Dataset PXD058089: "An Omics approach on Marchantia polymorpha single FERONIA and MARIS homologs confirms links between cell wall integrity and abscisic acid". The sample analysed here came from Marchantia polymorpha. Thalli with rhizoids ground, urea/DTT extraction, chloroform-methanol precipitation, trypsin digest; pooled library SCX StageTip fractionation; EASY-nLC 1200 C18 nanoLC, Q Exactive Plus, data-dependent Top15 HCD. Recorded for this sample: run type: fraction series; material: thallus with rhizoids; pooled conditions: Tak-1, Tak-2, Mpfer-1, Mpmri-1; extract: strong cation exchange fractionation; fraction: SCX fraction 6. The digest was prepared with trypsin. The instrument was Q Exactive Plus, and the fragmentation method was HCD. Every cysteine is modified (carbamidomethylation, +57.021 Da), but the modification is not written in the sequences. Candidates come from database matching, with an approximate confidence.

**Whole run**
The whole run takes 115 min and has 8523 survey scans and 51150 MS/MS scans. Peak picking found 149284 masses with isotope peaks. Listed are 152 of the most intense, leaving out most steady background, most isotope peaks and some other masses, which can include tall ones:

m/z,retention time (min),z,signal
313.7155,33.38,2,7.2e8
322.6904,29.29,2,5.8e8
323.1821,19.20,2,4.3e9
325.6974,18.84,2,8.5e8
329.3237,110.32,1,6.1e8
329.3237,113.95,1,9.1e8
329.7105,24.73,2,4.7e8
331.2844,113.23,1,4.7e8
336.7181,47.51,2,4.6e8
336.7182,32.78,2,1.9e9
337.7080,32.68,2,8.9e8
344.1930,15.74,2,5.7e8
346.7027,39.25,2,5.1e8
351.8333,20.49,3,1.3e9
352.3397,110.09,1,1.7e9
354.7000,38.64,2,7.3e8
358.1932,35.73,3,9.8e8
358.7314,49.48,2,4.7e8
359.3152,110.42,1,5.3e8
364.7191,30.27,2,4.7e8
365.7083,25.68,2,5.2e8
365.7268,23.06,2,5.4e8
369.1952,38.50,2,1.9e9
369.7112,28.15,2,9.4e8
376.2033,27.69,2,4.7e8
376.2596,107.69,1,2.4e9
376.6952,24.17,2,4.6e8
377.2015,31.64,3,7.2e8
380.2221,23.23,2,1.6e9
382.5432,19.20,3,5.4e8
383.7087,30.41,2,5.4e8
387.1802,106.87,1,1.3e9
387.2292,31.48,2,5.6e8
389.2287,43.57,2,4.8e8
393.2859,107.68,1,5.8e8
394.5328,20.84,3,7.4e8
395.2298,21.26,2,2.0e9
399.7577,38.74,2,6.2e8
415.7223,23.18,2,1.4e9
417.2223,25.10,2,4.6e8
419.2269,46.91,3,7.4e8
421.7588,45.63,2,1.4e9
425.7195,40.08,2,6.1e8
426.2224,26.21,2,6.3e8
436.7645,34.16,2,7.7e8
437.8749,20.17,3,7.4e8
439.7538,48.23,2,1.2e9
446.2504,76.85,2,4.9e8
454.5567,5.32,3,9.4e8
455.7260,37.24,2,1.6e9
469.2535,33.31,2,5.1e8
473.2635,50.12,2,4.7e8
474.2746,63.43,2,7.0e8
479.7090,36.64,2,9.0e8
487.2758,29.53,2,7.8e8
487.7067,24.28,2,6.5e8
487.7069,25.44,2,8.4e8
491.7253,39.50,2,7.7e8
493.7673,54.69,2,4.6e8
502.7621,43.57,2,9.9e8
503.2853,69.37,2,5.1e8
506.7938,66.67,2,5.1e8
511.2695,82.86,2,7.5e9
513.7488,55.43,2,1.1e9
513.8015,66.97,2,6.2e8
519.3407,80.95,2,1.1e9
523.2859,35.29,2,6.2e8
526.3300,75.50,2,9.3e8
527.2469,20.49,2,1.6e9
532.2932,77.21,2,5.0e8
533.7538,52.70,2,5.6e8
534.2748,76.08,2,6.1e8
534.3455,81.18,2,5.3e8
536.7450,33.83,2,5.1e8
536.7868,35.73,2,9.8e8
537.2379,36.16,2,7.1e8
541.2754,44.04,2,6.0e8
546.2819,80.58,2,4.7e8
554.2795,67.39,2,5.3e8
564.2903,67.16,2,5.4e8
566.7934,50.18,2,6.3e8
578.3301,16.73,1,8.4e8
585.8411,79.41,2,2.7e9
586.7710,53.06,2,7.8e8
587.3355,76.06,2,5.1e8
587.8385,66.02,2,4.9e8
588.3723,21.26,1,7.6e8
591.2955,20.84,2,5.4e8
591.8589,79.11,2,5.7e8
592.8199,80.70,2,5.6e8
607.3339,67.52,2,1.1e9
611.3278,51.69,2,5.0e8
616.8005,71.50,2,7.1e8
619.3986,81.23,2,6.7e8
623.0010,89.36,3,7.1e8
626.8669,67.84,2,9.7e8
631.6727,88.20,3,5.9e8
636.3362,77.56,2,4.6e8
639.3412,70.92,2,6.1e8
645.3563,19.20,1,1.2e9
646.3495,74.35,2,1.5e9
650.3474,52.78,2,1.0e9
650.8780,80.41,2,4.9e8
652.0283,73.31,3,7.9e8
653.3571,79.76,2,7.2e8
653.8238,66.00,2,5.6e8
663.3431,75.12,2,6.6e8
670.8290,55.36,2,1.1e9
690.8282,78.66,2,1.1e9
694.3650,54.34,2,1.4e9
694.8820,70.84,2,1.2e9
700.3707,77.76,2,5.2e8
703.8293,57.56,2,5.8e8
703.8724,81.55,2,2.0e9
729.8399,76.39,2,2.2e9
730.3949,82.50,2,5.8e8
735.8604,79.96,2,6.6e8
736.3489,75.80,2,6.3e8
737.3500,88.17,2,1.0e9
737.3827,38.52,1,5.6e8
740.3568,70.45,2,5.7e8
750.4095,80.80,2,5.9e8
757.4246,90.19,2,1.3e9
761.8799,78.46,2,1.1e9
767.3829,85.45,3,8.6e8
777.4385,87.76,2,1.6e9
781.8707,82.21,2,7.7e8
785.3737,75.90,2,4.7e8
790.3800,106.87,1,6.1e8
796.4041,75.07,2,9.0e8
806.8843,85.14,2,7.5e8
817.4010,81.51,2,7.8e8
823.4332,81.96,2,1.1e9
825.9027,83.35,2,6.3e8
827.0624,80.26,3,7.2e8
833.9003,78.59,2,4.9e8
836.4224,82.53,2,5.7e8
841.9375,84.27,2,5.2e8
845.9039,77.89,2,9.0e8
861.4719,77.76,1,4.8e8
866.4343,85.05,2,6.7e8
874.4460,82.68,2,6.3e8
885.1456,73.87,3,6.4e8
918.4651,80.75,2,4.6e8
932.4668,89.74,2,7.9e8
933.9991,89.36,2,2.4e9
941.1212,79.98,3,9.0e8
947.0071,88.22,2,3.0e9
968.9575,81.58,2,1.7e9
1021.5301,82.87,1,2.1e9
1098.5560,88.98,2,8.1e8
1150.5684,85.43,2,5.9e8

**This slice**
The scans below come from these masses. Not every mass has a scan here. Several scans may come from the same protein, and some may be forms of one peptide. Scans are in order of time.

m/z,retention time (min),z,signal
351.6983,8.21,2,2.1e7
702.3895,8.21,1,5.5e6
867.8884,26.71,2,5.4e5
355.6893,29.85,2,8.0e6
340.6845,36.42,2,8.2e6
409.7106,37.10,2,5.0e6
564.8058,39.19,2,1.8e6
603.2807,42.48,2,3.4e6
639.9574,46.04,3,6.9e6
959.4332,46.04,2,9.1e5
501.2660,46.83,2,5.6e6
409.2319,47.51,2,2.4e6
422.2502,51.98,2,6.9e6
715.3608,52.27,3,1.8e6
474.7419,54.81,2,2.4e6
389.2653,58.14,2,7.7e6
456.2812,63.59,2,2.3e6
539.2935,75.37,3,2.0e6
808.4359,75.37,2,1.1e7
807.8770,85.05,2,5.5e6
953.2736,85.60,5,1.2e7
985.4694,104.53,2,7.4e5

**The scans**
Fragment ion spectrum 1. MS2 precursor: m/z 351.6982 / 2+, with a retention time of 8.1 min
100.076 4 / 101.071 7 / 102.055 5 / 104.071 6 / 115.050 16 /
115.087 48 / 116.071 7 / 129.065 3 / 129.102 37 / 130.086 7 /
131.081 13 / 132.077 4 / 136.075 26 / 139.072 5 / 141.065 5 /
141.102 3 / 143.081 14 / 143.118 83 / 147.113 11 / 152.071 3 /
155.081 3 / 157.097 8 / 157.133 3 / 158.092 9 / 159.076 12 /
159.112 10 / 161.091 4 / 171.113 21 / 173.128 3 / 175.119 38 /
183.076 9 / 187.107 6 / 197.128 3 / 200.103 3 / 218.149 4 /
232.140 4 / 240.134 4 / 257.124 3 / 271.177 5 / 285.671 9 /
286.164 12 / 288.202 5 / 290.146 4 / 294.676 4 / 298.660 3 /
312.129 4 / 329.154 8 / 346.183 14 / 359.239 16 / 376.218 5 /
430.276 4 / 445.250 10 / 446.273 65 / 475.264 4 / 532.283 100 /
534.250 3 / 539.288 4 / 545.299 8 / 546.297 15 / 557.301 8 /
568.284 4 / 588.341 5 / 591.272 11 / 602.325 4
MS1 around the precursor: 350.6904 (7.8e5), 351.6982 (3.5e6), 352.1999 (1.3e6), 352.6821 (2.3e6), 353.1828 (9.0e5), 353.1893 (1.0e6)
Peak assignments:
175.119	y1 +R
232.140	y2 +G
346.183	y3 +N
445.250	y4 +V
532.283	y5 +S
171.113	b2 +AV
158.092	y1-NH3
329.154	y3-NH3
240.134	b3-H2O
143.118	a2
Interpretation: AVSVNGR (95%)
Source protein: CSN8/PSMD8/EIF3K domain-containing protein (AXG93_48s1030, A0A176VXY0)

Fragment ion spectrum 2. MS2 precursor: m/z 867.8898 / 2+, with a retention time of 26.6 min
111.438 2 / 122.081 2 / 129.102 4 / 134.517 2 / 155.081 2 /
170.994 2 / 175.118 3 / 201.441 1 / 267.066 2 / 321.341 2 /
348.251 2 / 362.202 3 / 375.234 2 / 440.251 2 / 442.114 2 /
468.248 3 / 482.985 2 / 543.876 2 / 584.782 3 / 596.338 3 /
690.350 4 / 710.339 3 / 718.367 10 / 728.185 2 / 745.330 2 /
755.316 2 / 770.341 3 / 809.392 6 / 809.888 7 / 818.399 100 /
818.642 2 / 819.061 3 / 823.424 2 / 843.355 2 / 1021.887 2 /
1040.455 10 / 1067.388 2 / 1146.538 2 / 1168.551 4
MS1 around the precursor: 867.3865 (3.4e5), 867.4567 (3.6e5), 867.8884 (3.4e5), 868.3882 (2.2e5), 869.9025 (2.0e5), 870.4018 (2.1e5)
Peak assignments: none
Interpretation: no peptide assigned

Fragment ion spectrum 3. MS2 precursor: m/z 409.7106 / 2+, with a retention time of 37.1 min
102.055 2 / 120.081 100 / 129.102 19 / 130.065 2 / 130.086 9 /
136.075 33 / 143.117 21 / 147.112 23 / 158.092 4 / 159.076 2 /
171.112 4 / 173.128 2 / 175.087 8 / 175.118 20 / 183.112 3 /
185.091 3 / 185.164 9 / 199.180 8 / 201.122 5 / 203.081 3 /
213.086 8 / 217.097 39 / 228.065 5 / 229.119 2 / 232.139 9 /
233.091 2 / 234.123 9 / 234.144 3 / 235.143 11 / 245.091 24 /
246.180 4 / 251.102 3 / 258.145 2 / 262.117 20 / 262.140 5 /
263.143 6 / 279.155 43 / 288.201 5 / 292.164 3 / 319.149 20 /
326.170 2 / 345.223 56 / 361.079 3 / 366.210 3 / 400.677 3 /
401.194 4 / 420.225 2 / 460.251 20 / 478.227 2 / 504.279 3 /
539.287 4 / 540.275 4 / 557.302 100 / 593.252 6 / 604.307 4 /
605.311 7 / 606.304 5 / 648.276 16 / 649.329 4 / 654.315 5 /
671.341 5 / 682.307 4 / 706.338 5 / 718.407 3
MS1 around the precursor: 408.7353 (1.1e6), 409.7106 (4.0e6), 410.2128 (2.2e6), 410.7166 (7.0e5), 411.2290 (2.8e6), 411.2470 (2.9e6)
Peak assignments:
175.118	y1 +R
232.139	y2 +G
345.223	y3 +I
460.251	y4 +D
557.302	y5 +P
279.155	y5 2+
671.341	y6 +N
262.117	b2 +FN
158.092	y1-NH3
539.287	y5-H2O
540.275	y5-NH3
654.315	y6-NH3
245.091	b2-NH3
234.123	a2
401.194	precursor-NH3 2+
143.117	int. IG-CO
171.112	int. IG
185.091	int. PD-CO
201.122	int. DI-CO
213.086	int. PD
229.119	int. DI
326.170	int. PDI
120.081	immonium F
Interpretation: FNPDIGR (99%)
Source protein: Haloacid dehalogenase-like hydrolase domain-containing protein Sgpp (AXG93_150s1080, A0A176WD13)

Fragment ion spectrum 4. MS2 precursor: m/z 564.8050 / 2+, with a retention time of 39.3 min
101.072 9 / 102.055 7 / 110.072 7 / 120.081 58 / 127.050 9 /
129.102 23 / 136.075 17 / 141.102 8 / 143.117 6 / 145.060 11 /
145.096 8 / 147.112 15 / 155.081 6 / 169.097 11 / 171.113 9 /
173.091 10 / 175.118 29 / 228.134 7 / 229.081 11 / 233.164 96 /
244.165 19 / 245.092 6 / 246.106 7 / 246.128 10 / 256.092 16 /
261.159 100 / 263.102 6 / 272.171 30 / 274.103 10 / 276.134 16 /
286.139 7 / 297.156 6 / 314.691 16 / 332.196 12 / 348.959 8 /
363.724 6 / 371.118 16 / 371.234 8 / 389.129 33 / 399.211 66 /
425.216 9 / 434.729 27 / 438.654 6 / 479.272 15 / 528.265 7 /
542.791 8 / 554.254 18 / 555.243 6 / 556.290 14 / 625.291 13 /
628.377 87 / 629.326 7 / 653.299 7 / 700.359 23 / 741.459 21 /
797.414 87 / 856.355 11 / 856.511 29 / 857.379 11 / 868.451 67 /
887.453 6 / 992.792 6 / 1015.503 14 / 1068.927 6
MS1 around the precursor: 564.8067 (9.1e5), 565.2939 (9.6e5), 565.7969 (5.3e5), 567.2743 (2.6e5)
Peak assignments:
147.112	y1 +K
244.165	y2 +P
629.326	y5 +QQE
700.359	y6 +A
797.414	y7 +P
399.211	y7 2+
868.451	y8 +A
434.729	y8 2+
261.159	b2 +IF
332.196	b3 +A
129.102	y1-H2O
233.164	a2
556.290	precursor-NH3 2+
141.102	int. AP-CO
169.097	int. AP
297.156	int. PAQ
425.216	int. PAQQ
554.254	int. PAQQE
101.072	immonium Q
102.055	immonium E
120.081	immonium F
Interpretation: IFAPAQQEPK (99%)
Source protein: Alpha/beta hydrolase fold-3 domain-containing protein (AXG93_4875s1140, A0A176WPG5)

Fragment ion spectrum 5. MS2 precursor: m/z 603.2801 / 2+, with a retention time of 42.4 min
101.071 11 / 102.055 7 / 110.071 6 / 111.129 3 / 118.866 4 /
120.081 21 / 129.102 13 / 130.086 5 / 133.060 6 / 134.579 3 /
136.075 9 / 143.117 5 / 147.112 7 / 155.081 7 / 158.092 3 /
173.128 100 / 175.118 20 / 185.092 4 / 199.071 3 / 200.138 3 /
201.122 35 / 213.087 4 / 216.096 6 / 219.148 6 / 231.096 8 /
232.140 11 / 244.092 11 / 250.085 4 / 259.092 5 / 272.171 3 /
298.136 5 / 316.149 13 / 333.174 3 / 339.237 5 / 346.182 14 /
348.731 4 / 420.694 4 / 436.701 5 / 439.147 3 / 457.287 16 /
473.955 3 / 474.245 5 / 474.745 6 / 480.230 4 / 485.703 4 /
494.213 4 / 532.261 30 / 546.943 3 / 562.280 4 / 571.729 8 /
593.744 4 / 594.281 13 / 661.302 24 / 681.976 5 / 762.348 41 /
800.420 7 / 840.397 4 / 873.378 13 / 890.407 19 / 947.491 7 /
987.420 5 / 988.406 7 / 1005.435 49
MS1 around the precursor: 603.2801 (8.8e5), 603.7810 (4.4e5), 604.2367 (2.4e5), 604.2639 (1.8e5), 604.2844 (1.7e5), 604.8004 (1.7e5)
Peak assignments:
175.118	y1 +R
232.140	y2 +G
346.182	y3 +N
532.261	y4 +W
661.302	y5 +E
762.348	y6 +T
890.407	y7 +Q
1005.435	y8 +D
201.122	b2 +SL
316.149	b3 +D
158.092	y1-NH3
873.378	y7-NH3
436.701	y7-H2O 2+
987.420	y8-H2O
988.406	y8-NH3
494.213	y8-H2O 2+
298.136	b3-H2O
173.128	a2
213.087	int. TE-H2O
216.096	int. DQ-CO
231.096	int. TE
244.092	int. DQ
101.071	immonium Q
102.055	immonium E
Interpretation: SLDQTEWNGR (99%)
Source protein: RRM domain-containing protein (Mp_1g12870, A0AAF6API9)

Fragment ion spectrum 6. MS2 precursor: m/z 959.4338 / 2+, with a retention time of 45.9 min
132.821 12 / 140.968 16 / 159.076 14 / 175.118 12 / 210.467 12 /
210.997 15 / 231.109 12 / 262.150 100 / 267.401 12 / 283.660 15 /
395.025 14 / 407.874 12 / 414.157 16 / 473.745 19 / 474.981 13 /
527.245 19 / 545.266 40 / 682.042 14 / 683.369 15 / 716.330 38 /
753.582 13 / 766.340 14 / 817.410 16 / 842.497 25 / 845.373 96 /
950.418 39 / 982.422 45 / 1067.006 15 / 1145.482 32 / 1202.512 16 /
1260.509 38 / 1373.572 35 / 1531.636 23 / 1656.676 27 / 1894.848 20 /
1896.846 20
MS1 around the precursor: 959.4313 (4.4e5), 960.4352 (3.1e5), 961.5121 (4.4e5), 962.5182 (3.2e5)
Peak assignments:
175.118	y1 +R
262.150	y2 +S
716.330	y7
845.373	y8 +E
982.422	y9 +H
1145.482	y10 +Y
1260.509	y11 +D
766.340	y14 2+ +GTI
545.266	b6
1202.512	b11
1373.572	b13 +GN
1656.676	b16 +PAD
527.245	b6-H2O
950.418	precursor-H2O 2+
159.076	int. SA
Interpretation: IDSAGTIDYHEGNPADSR (99%)
Source protein: acid phosphatase (AXG93_4295s1140, A0A176WAK0)

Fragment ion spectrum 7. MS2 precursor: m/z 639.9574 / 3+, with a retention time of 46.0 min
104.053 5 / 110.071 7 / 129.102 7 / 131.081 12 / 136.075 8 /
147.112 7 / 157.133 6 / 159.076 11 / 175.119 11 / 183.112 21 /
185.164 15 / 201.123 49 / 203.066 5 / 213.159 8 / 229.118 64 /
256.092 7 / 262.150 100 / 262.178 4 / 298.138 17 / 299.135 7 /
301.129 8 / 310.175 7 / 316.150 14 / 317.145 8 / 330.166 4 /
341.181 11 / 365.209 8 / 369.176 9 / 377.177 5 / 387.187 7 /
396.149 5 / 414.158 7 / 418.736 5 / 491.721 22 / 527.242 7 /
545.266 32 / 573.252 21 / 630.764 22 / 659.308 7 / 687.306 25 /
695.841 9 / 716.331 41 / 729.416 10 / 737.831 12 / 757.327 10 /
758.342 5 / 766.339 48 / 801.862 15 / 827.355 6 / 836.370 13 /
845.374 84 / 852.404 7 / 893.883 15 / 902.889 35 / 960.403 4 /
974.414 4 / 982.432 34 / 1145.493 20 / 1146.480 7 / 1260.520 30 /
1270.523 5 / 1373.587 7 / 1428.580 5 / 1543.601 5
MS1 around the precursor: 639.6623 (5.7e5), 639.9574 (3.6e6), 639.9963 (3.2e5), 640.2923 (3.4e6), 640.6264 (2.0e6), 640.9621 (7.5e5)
Same neutral mass as scan 6, in a different charge state and at about the same time. The peaks in common include that scan's y1, y2, y7, y8, y9, y10, y11 and y14 2+.
Peak assignments:
175.119	y1 +R
262.150	y2 +S
377.177	y3 +D
659.308	y6 +NPA
716.331	y7 +G
845.374	y8 +E
982.432	y9 +H
491.721	y9 2+
1145.493	y10 +Y
573.252	y10 2+
1260.520	y11 +D
630.764	y11 2+
737.831	y13 2+ +TI
766.339	y14 2+ +G
801.862	y15 2+ +A
902.889	y17 2+ +DS
229.118	b2 +ID
316.150	b3 +S
387.187	b4 +A
1373.587	b13
687.306	b13 2+
827.355	y8-H2O
757.327	y14-H2O 2+
836.370	y16-H2O 2+
893.883	y17-H2O 2+
298.138	b3-H2O
369.176	b4-H2O
527.242	b6-H2O
201.123	a2
131.081	int. SA-CO
159.076	int. SA
203.066	int. DS
301.129	int. YH
317.145	int. SAGT
330.166	int. TID
110.071	immonium H
136.075	immonium Y
Interpretation: IDSAGTIDYHEGNPADSR (99%)
Source protein: acid phosphatase (AXG93_4295s1140, A0A176WAK0)

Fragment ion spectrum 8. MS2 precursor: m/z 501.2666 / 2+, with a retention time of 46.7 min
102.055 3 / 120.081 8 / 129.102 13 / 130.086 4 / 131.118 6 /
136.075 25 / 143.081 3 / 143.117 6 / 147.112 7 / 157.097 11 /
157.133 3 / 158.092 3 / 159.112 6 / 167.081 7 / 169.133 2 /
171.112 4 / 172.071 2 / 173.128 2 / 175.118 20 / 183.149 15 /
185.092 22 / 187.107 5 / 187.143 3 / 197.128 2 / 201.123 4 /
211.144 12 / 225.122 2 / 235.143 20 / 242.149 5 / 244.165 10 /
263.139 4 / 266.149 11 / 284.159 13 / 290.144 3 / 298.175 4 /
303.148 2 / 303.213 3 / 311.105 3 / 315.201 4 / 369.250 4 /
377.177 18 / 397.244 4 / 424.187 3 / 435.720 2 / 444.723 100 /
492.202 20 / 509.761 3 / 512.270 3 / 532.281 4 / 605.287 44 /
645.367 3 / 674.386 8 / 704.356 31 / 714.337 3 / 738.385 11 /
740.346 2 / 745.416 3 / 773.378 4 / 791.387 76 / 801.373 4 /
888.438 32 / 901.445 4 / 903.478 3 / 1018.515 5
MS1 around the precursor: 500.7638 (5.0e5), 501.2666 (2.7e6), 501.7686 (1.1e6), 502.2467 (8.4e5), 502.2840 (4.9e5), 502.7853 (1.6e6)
Peak assignments:
175.118	y1 +R
290.144	y2 +D
377.177	y3 +S
492.202	y4 +D
605.287	y5 +I
303.148	y5 2+
704.356	y6 +V
791.387	y7 +S
888.438	y8 +P
444.723	y8 2+
211.144	b2 +IP
298.175	b3 +S
397.244	b4 +V
158.092	y1-NH3
773.378	y7-H2O
435.720	y8-H2O 2+
183.149	a2
369.250	a4
157.097	int. PS-CO
159.112	int. SV-CO
167.081	int. PS-H2O
185.092	int. PS
187.107	int. SV
266.149	int. PSV-H2O
284.159	int. PSV
512.270	int. PSVID
Interpretation: IPSVIDSDR (99%)
Source protein: Uncharacterized protein (Mp_7g13400, A0AAF6BZ56)

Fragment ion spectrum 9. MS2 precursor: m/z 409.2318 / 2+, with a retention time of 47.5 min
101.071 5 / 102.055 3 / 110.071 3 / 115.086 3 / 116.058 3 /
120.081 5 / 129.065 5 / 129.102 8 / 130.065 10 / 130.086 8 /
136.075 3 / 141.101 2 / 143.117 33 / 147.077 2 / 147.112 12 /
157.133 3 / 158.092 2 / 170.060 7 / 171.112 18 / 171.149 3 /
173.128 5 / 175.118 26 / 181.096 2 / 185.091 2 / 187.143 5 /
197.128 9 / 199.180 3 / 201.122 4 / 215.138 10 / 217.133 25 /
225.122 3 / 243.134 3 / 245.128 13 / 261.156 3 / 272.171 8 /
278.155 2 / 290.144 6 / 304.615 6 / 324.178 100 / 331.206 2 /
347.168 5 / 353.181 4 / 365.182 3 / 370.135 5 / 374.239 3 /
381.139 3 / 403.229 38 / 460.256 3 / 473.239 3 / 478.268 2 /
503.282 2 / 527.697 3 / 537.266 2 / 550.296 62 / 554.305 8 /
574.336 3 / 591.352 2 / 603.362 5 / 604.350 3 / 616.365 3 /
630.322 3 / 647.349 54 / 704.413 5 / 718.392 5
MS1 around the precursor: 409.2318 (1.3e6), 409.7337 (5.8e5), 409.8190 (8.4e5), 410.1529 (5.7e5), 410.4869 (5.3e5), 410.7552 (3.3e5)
Peak assignments:
175.118	y1 +R
290.144	y2 +D
403.229	y3 +I
550.296	y4 +F
647.349	y5 +P
324.178	y5 2+
718.392	y6 +A
171.112	b2 +VA
158.092	y1-NH3
630.322	y5-NH3
143.117	a2
217.133	int. PF-CO
245.128	int. PF
473.239	int. PFID
120.081	immonium F
Interpretation: VAPFIDR (99%)
Source protein: Uncharacterized protein (AXG93_4875s1300, A0A176WMN6)

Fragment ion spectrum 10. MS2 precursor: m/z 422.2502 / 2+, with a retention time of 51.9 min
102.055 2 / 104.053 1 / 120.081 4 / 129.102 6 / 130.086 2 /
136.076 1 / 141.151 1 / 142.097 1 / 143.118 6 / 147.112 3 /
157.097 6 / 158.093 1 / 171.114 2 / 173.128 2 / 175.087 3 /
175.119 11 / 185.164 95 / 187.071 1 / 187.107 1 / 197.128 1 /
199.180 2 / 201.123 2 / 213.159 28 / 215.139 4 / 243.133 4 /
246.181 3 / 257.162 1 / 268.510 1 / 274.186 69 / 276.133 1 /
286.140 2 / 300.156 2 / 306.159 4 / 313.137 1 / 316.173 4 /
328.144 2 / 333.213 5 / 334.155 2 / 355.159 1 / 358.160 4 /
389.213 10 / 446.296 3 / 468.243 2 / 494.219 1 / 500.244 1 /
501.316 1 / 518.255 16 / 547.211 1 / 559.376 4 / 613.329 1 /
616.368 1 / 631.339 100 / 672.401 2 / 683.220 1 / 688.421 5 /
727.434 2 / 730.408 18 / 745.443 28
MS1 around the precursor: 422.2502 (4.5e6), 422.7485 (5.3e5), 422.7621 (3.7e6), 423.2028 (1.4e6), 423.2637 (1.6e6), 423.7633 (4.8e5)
Peak assignments:
175.119	y1 +R
274.186	y2 +V
389.213	y3 +D
518.255	y4 +E
631.339	y5 +L
316.173	y5 2+
730.408	y6 +V
213.159	b2 +LV
158.093	y1-NH3
257.162	y2-NH3
500.244	y4-H2O
613.329	y5-H2O
185.164	a2
215.139	int. LE-CO
243.133	int. LE
358.160	int. LED
102.055	immonium E
Interpretation: LVLEDVR (99%)
Source protein: Beta-galactosidase (AXG93_2884s1180, A0A176WMT0)
Probable co-eluting peptide: VGELLSVK/2 at m/z 422.76, with y1 147.112, b2 157.097, y2 246.181, b3 286.140, y3 333.213, y4 446.296, y5 559.376, y6 688.421, y7 745.443

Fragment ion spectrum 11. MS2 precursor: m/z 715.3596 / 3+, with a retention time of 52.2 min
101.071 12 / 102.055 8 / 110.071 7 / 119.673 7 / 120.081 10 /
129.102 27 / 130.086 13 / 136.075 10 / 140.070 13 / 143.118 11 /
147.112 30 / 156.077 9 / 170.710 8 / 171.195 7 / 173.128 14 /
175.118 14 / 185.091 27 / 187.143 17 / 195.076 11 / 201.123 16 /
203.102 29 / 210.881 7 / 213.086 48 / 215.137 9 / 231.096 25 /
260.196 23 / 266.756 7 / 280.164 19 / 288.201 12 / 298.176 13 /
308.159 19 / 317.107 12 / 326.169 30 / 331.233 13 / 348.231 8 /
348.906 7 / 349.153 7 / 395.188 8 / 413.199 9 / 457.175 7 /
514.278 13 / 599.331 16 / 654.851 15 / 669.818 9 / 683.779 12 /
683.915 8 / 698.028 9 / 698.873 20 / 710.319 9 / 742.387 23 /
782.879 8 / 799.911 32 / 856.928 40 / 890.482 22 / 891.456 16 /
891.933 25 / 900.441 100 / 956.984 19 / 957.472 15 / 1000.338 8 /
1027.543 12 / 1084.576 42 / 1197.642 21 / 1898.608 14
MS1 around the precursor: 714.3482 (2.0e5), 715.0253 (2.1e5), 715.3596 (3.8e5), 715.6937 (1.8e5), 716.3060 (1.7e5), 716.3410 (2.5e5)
Peak assignments:
147.112	y1 +K
260.196	y2 +L
331.233	y3 +A
890.482	y9
1027.543	y10 +H
514.278	y10 2+
1084.576	y11 +G
1197.642	y12 +I
599.331	y12 2+
698.873	y14 2+ +AQ
742.387	y15 2+ +S
799.911	y16 2+ +D
856.928	y17 2+ +N
900.441	y18 2+ +S
956.984	y19 2+ +I
231.096	b2 +ET
129.102	y1-H2O
130.086	y1-NH3
654.851	y13-NH3 2+
891.933	y18-NH3 2+
213.086	b2-H2O
326.169	b3-H2O
413.199	b4-H2O
102.055	a1
203.102	a2
173.128	int. IS-CO
187.143	int. TI-CO
201.123	int. IS
215.137	int. TI
317.107	int. SND
101.071	immonium Q
110.071	immonium H
Interpretation: ETISNDSAQIGHSSGQVTALK at M+1 (99%)
Source protein: Dirigent protein (AXG93_2015s1410, A0A176W4F6)

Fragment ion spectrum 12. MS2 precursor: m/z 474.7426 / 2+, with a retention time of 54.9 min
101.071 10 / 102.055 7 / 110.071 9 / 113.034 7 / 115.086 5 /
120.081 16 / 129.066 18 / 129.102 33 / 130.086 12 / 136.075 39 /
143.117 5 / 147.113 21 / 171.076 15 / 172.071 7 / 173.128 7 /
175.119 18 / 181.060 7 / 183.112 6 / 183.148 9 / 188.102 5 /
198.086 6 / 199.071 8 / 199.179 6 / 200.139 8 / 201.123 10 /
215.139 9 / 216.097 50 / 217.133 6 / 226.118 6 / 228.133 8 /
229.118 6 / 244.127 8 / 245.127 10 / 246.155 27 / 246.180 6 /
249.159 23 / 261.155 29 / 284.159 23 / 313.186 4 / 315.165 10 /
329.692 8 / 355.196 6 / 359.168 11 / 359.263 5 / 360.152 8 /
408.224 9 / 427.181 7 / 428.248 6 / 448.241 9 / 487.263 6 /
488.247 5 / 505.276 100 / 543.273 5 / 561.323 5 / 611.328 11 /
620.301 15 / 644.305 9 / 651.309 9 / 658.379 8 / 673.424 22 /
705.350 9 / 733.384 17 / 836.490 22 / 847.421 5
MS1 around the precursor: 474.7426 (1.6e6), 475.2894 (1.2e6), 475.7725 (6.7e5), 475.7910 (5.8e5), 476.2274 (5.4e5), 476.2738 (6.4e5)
Peak assignments:
147.113	y1 +K
261.155	y2 +N
408.224	y3 +F
505.276	y4 +P
620.301	y5 +D
733.384	y6 +L
847.421	y7 +N
216.097	b2 +TN
129.102	y1-H2O
130.086	y1-NH3
244.127	y2-NH3
487.263	y4-H2O
488.247	y4-NH3
198.086	b2-H2O
199.071	b2-NH3
427.181	b4-NH3
188.102	a2
359.168	int. PFN
360.152	int. DPF
120.081	immonium F
Interpretation: TNLDPFNK (99%)
Source protein: Uncharacterized protein (Mp_7g13400, A0AAF6BZ56)

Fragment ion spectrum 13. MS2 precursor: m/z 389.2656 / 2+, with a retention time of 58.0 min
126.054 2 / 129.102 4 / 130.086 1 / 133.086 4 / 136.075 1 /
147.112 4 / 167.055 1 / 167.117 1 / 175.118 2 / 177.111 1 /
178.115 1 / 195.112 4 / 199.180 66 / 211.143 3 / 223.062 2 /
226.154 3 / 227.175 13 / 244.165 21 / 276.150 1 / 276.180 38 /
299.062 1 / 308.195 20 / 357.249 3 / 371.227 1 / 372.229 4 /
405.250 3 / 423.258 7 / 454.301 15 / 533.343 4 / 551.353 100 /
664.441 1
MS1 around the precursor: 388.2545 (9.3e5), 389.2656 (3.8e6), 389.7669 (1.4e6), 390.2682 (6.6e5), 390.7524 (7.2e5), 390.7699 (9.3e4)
Peak assignments:
147.112	y1 +K
244.165	y2 +P
357.249	y3 +L
454.301	y4 +P
551.353	y5 +P
276.180	y5 2+
664.441	y6 +I
227.175	b2 +II
129.102	y1-H2O
130.086	y1-NH3
226.154	y2-H2O
199.180	a2
167.117	int. PP-CO
195.112	int. PP
211.143	int. IP
308.195	int. IPP
405.250	int. PPLP
Interpretation: IIPPLPK (99%)
Source protein: Uncharacterized protein (AXG93_4875s1300, A0A176WMN6)

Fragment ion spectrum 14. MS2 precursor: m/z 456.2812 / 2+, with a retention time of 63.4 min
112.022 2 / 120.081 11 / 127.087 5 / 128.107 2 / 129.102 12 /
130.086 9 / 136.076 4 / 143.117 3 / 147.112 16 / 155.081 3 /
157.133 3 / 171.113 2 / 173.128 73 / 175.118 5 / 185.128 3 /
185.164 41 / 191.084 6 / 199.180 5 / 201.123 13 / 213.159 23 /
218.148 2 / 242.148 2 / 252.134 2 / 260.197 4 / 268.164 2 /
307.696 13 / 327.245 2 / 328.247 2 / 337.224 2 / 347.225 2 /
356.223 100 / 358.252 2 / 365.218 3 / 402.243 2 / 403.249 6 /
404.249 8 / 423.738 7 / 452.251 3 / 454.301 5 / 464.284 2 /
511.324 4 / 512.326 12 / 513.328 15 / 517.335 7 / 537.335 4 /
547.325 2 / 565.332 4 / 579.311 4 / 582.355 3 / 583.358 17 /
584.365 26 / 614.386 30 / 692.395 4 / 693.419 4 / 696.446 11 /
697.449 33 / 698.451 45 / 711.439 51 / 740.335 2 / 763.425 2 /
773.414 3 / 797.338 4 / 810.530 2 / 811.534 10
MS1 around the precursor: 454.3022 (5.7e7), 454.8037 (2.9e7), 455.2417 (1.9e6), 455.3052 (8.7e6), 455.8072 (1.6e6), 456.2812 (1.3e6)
Peak assignments:
147.112	y1 +K
260.197	y2 +L
347.225	y3 +S
404.249	y4 +G
517.335	y5 +L
614.386	y6 +P
307.696	y6 2+
711.439	y7 +P
356.223	y7 2+
201.123	b2 +SI
565.332	b6
129.102	y1-H2O
130.086	y1-NH3
547.325	b6-H2O
173.128	a2
537.335	a6
143.117	int. LG-CO
171.113	int. LG
268.164	int. PLG
365.218	int. PPLG
452.251	int. PPLGS
Interpretation: SIPPLGSLK (99%)
Source protein: Haloacid dehalogenase-like hydrolase domain-containing protein Sgpp (AXG93_150s1080, A0A176WD13)

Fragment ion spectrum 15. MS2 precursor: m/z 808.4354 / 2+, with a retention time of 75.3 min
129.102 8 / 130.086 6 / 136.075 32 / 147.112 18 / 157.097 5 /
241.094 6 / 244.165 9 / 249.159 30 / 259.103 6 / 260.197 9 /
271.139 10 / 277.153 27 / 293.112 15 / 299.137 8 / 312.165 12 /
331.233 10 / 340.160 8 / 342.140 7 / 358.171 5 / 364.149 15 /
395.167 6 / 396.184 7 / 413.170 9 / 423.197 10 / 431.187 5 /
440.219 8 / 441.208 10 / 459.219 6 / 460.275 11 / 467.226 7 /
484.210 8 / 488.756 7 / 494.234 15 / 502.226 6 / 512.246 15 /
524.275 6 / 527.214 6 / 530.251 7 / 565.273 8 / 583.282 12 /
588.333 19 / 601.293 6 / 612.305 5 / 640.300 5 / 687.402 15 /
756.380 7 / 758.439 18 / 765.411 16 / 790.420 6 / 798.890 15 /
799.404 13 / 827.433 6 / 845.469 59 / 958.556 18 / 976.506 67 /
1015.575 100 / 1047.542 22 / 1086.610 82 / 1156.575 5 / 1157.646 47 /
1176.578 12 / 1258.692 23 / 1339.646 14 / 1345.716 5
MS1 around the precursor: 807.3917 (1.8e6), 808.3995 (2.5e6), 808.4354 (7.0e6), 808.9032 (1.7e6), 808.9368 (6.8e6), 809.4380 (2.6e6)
Peak assignments:
147.112	y1 +K
260.197	y2 +I
331.233	y3 +A
460.275	y4 +E
588.333	y5 +Q
687.402	y6 +V
758.439	y7 +A
845.469	y8 +S
958.556	y9 +L
1015.575	y10 +G
1086.610	y11 +A
1157.646	y12 +A
1258.692	y13 +T
1345.716	y14 +S
157.097	b2 +VG
271.139	b4 +GG
358.171	b5 +S
459.219	b6 +T
530.251	b7 +A
601.293	b8 +A
130.086	y1-NH3
340.160	b5-H2O
441.208	b6-H2O
512.246	b7-H2O
583.282	b8-H2O
640.300	b9-H2O
1339.646	b16-NH3
129.102	a2
259.103	int. GGGS
Interpretation: VGGGSTAAGLSAVQEAIK (99%)
Source protein: CSN8/PSMD8/EIF3K domain-containing protein (AXG93_48s1030, A0A176VXY0)
Probable co-eluting peptide: LYYEAPNPSSLAYK/2 at m/z 808.40, with b2 277.153, b3 440.219, y7 765.411, y9 976.506, y10 1047.542, y11 1176.578

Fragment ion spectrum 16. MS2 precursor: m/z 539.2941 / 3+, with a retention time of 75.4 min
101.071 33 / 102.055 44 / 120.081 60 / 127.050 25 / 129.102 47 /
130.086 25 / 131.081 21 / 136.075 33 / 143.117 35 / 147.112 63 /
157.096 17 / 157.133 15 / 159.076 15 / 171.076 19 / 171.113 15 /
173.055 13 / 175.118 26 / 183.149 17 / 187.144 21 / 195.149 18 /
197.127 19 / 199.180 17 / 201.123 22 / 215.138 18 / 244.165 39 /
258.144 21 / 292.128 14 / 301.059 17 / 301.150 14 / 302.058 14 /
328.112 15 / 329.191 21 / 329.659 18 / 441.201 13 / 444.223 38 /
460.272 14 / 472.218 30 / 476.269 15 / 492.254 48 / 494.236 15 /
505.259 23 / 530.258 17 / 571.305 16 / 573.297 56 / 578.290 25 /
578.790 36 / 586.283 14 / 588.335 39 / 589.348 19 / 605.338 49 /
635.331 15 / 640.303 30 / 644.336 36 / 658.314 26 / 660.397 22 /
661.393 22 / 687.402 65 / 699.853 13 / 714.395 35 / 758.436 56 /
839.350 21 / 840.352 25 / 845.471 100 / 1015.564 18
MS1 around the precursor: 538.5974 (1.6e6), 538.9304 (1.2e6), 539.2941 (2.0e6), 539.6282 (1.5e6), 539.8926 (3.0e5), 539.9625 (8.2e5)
The same neutral mass as scan 15, in a different charge state and at about the same time. Shared peaks include scan 15's b7, y1, y4, y5, y6, y7, y8 and y10.
Peak assignments:
147.112	y1 +K
460.272	y4 +EAI
588.335	y5 +Q
687.402	y6 +V
758.436	y7 +A
845.471	y8 +S
1015.564	y10 +GL
157.096	b2 +VG
530.258	b7
658.314	b9 +AG
130.086	y1-NH3
571.305	y5-NH3
441.201	b6-H2O
640.303	b9-H2O
129.102	a2
258.144	int. GLS
301.150	int. TAAG
101.071	immonium Q
102.055	immonium E
Interpretation: VGGGSTAAGLSAVQEAIK (99%)
Source protein: CSN8/PSMD8/EIF3K domain-containing protein (AXG93_48s1030, A0A176VXY0)

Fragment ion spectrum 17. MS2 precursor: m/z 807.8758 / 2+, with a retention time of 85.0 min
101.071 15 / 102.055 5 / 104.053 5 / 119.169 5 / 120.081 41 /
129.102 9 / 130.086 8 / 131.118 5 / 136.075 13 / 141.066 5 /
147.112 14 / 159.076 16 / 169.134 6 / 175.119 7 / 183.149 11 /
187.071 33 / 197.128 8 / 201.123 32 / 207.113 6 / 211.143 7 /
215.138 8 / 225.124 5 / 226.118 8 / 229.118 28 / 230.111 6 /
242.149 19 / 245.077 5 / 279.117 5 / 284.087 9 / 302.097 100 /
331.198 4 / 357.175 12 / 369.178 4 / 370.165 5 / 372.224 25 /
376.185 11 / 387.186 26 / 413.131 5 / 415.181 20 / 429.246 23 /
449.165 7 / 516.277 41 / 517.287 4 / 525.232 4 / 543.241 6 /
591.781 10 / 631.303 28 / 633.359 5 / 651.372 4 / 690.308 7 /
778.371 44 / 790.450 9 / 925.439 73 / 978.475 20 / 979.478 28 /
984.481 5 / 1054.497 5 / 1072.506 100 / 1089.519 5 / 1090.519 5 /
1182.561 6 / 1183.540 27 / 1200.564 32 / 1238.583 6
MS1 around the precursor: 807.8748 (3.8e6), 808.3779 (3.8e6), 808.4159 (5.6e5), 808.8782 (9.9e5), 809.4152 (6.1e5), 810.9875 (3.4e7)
Peak assignments:
147.112	y1 +K
372.224	y3 +PQ
429.246	y4 +G
516.277	y5 +S
631.303	y6 +D
778.371	y7 +F
925.439	y8 +F
1072.506	y9 +F
1200.564	y10 +Q
187.071	b2 +GE
302.097	b3 +D
415.181	b4 +L
543.241	b5 +Q
690.308	b6 +F
129.102	y1-H2O
130.086	y1-NH3
1054.497	y9-H2O
1182.561	y10-H2O
1183.540	y10-NH3
591.781	y10-H2O 2+
284.087	b3-H2O
525.232	b5-H2O
159.076	a2
387.186	a4
201.123	int. DL-CO
226.118	int. PQ
229.118	int. DL
242.149	int. LQ
245.077	int. ED
357.175	int. DLQ
101.071	immonium Q
102.055	immonium E
120.081	immonium F
Interpretation: GEDLQFFFDSGPQK (99%)
Source protein: Beta-galactosidase (AXG93_2884s1180, A0A176WMT0)

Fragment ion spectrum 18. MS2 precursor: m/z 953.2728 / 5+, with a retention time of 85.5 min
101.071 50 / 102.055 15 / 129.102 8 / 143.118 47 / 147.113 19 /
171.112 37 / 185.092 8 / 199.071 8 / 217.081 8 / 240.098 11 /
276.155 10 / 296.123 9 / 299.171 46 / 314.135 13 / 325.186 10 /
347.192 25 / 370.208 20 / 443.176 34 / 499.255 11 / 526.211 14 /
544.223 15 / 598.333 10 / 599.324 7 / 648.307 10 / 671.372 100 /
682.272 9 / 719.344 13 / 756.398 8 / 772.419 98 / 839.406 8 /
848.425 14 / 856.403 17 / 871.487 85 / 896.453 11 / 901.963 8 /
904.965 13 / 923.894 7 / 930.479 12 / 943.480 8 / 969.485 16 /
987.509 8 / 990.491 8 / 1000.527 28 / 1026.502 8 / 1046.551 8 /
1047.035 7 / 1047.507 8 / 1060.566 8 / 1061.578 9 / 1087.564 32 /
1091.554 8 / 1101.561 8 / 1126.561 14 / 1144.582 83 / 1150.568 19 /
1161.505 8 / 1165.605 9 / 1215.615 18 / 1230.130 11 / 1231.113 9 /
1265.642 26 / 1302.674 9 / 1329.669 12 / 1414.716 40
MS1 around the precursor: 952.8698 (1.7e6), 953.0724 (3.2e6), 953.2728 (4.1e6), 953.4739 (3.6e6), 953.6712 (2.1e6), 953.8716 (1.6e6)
Peak assignments: none
Interpretation: unidentified

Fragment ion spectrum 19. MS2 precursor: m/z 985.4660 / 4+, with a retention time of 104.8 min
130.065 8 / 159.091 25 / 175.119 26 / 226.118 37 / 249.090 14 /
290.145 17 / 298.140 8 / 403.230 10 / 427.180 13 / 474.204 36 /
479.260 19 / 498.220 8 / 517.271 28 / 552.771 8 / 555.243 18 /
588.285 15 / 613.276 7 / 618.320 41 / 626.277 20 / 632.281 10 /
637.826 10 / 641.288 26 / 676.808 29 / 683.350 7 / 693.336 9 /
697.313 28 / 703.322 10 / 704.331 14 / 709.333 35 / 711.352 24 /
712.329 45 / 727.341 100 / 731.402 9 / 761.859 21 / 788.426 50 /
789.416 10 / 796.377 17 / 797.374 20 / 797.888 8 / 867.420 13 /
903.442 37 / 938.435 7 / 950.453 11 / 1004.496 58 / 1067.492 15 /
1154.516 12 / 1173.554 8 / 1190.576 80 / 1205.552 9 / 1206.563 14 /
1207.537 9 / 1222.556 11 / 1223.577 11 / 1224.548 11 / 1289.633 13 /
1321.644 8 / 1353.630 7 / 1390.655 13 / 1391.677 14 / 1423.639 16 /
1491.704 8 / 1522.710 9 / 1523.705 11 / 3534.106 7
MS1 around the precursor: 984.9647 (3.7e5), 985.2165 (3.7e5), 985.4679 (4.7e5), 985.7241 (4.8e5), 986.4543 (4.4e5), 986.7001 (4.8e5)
Peak assignments: none
Interpretation: not identified

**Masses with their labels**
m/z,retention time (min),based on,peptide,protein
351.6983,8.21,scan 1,AVSVNGR,CSN8/PSMD8/EIF3K domain-containing protein (A0A176VXY0)
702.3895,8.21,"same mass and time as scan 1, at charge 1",AVSVNGR,CSN8/PSMD8/EIF3K domain-containing protein (A0A176VXY0)
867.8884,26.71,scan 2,unknown,-
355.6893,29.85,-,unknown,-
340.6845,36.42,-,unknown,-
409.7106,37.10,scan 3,FNPDIGR,Haloacid dehalogenase-like hydrolase domain-containing protein Sgpp (A0A176WD13)
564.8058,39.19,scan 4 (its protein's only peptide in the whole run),IFAPAQQEPK,Alpha/beta hydrolase fold-3 domain-containing protein (A0A176WPG5) (rests on one peptide)
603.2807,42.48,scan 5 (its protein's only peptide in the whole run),SLDQTEWNGR,RRM domain-containing protein (A0AAF6API9) (rests on one peptide)
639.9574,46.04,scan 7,IDSAGTIDYHEGNPADSR,acid phosphatase (A0A176WAK0)
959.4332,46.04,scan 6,IDSAGTIDYHEGNPADSR,acid phosphatase (A0A176WAK0)
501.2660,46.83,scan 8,IPSVIDSDR,Uncharacterized protein (A0AAF6BZ56)
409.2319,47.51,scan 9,VAPFIDR,Uncharacterized protein (A0A176WMN6)
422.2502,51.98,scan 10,LVLEDVR,Beta-galactosidase (A0A176WMT0)
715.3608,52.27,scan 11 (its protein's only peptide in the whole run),ETISNDSAQIGHSSGQVTALK at M+1,Dirigent protein (A0A176W4F6) (rests on one peptide)
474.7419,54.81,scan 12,TNLDPFNK,Uncharacterized protein (A0AAF6BZ56)
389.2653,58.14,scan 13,IIPPLPK,Uncharacterized protein (A0A176WMN6)
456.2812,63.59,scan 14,SIPPLGSLK,Haloacid dehalogenase-like hydrolase domain-containing protein Sgpp (A0A176WD13)
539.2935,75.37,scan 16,VGGGSTAAGLSAVQEAIK,CSN8/PSMD8/EIF3K domain-containing protein (A0A176VXY0)
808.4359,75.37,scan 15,VGGGSTAAGLSAVQEAIK,CSN8/PSMD8/EIF3K domain-containing protein (A0A176VXY0)
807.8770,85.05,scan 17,GEDLQFFFDSGPQK,Beta-galactosidase (A0A176WMT0)
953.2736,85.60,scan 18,unknown,-
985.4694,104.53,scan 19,unknown,-

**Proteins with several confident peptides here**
- Scans 1, 15 and 16: 2 peptides of CSN8/PSMD8/EIF3K domain-containing protein (AXG93_48s1030, A0A176VXY0). These scans cover residues 2-26 of its 212 residues.
- Scans 3 and 14: 2 peptides of Haloacid dehalogenase-like hydrolase domain-containing protein Sgpp (AXG93_150s1080, A0A176WD13). These scans cover residues 106-114 and 163-169 of its 339 residues.
- Scans 8 and 12: 2 peptides of Uncharacterized protein (Mp_7g13400, A0AAF6BZ56). These scans cover residues 1335-1342 and 1437-1445 of its 1487 residues.
- Scans 9 and 13: 2 peptides of Uncharacterized protein (AXG93_4875s1300, A0A176WMN6). These scans cover residues 201-207 and 437-443 of its 581 residues.
- Scans 10 and 17: 2 peptides of Beta-galactosidase (AXG93_2884s1180, A0A176WMT0). These scans cover residues 451-457 and 544-557 of its 752 residues.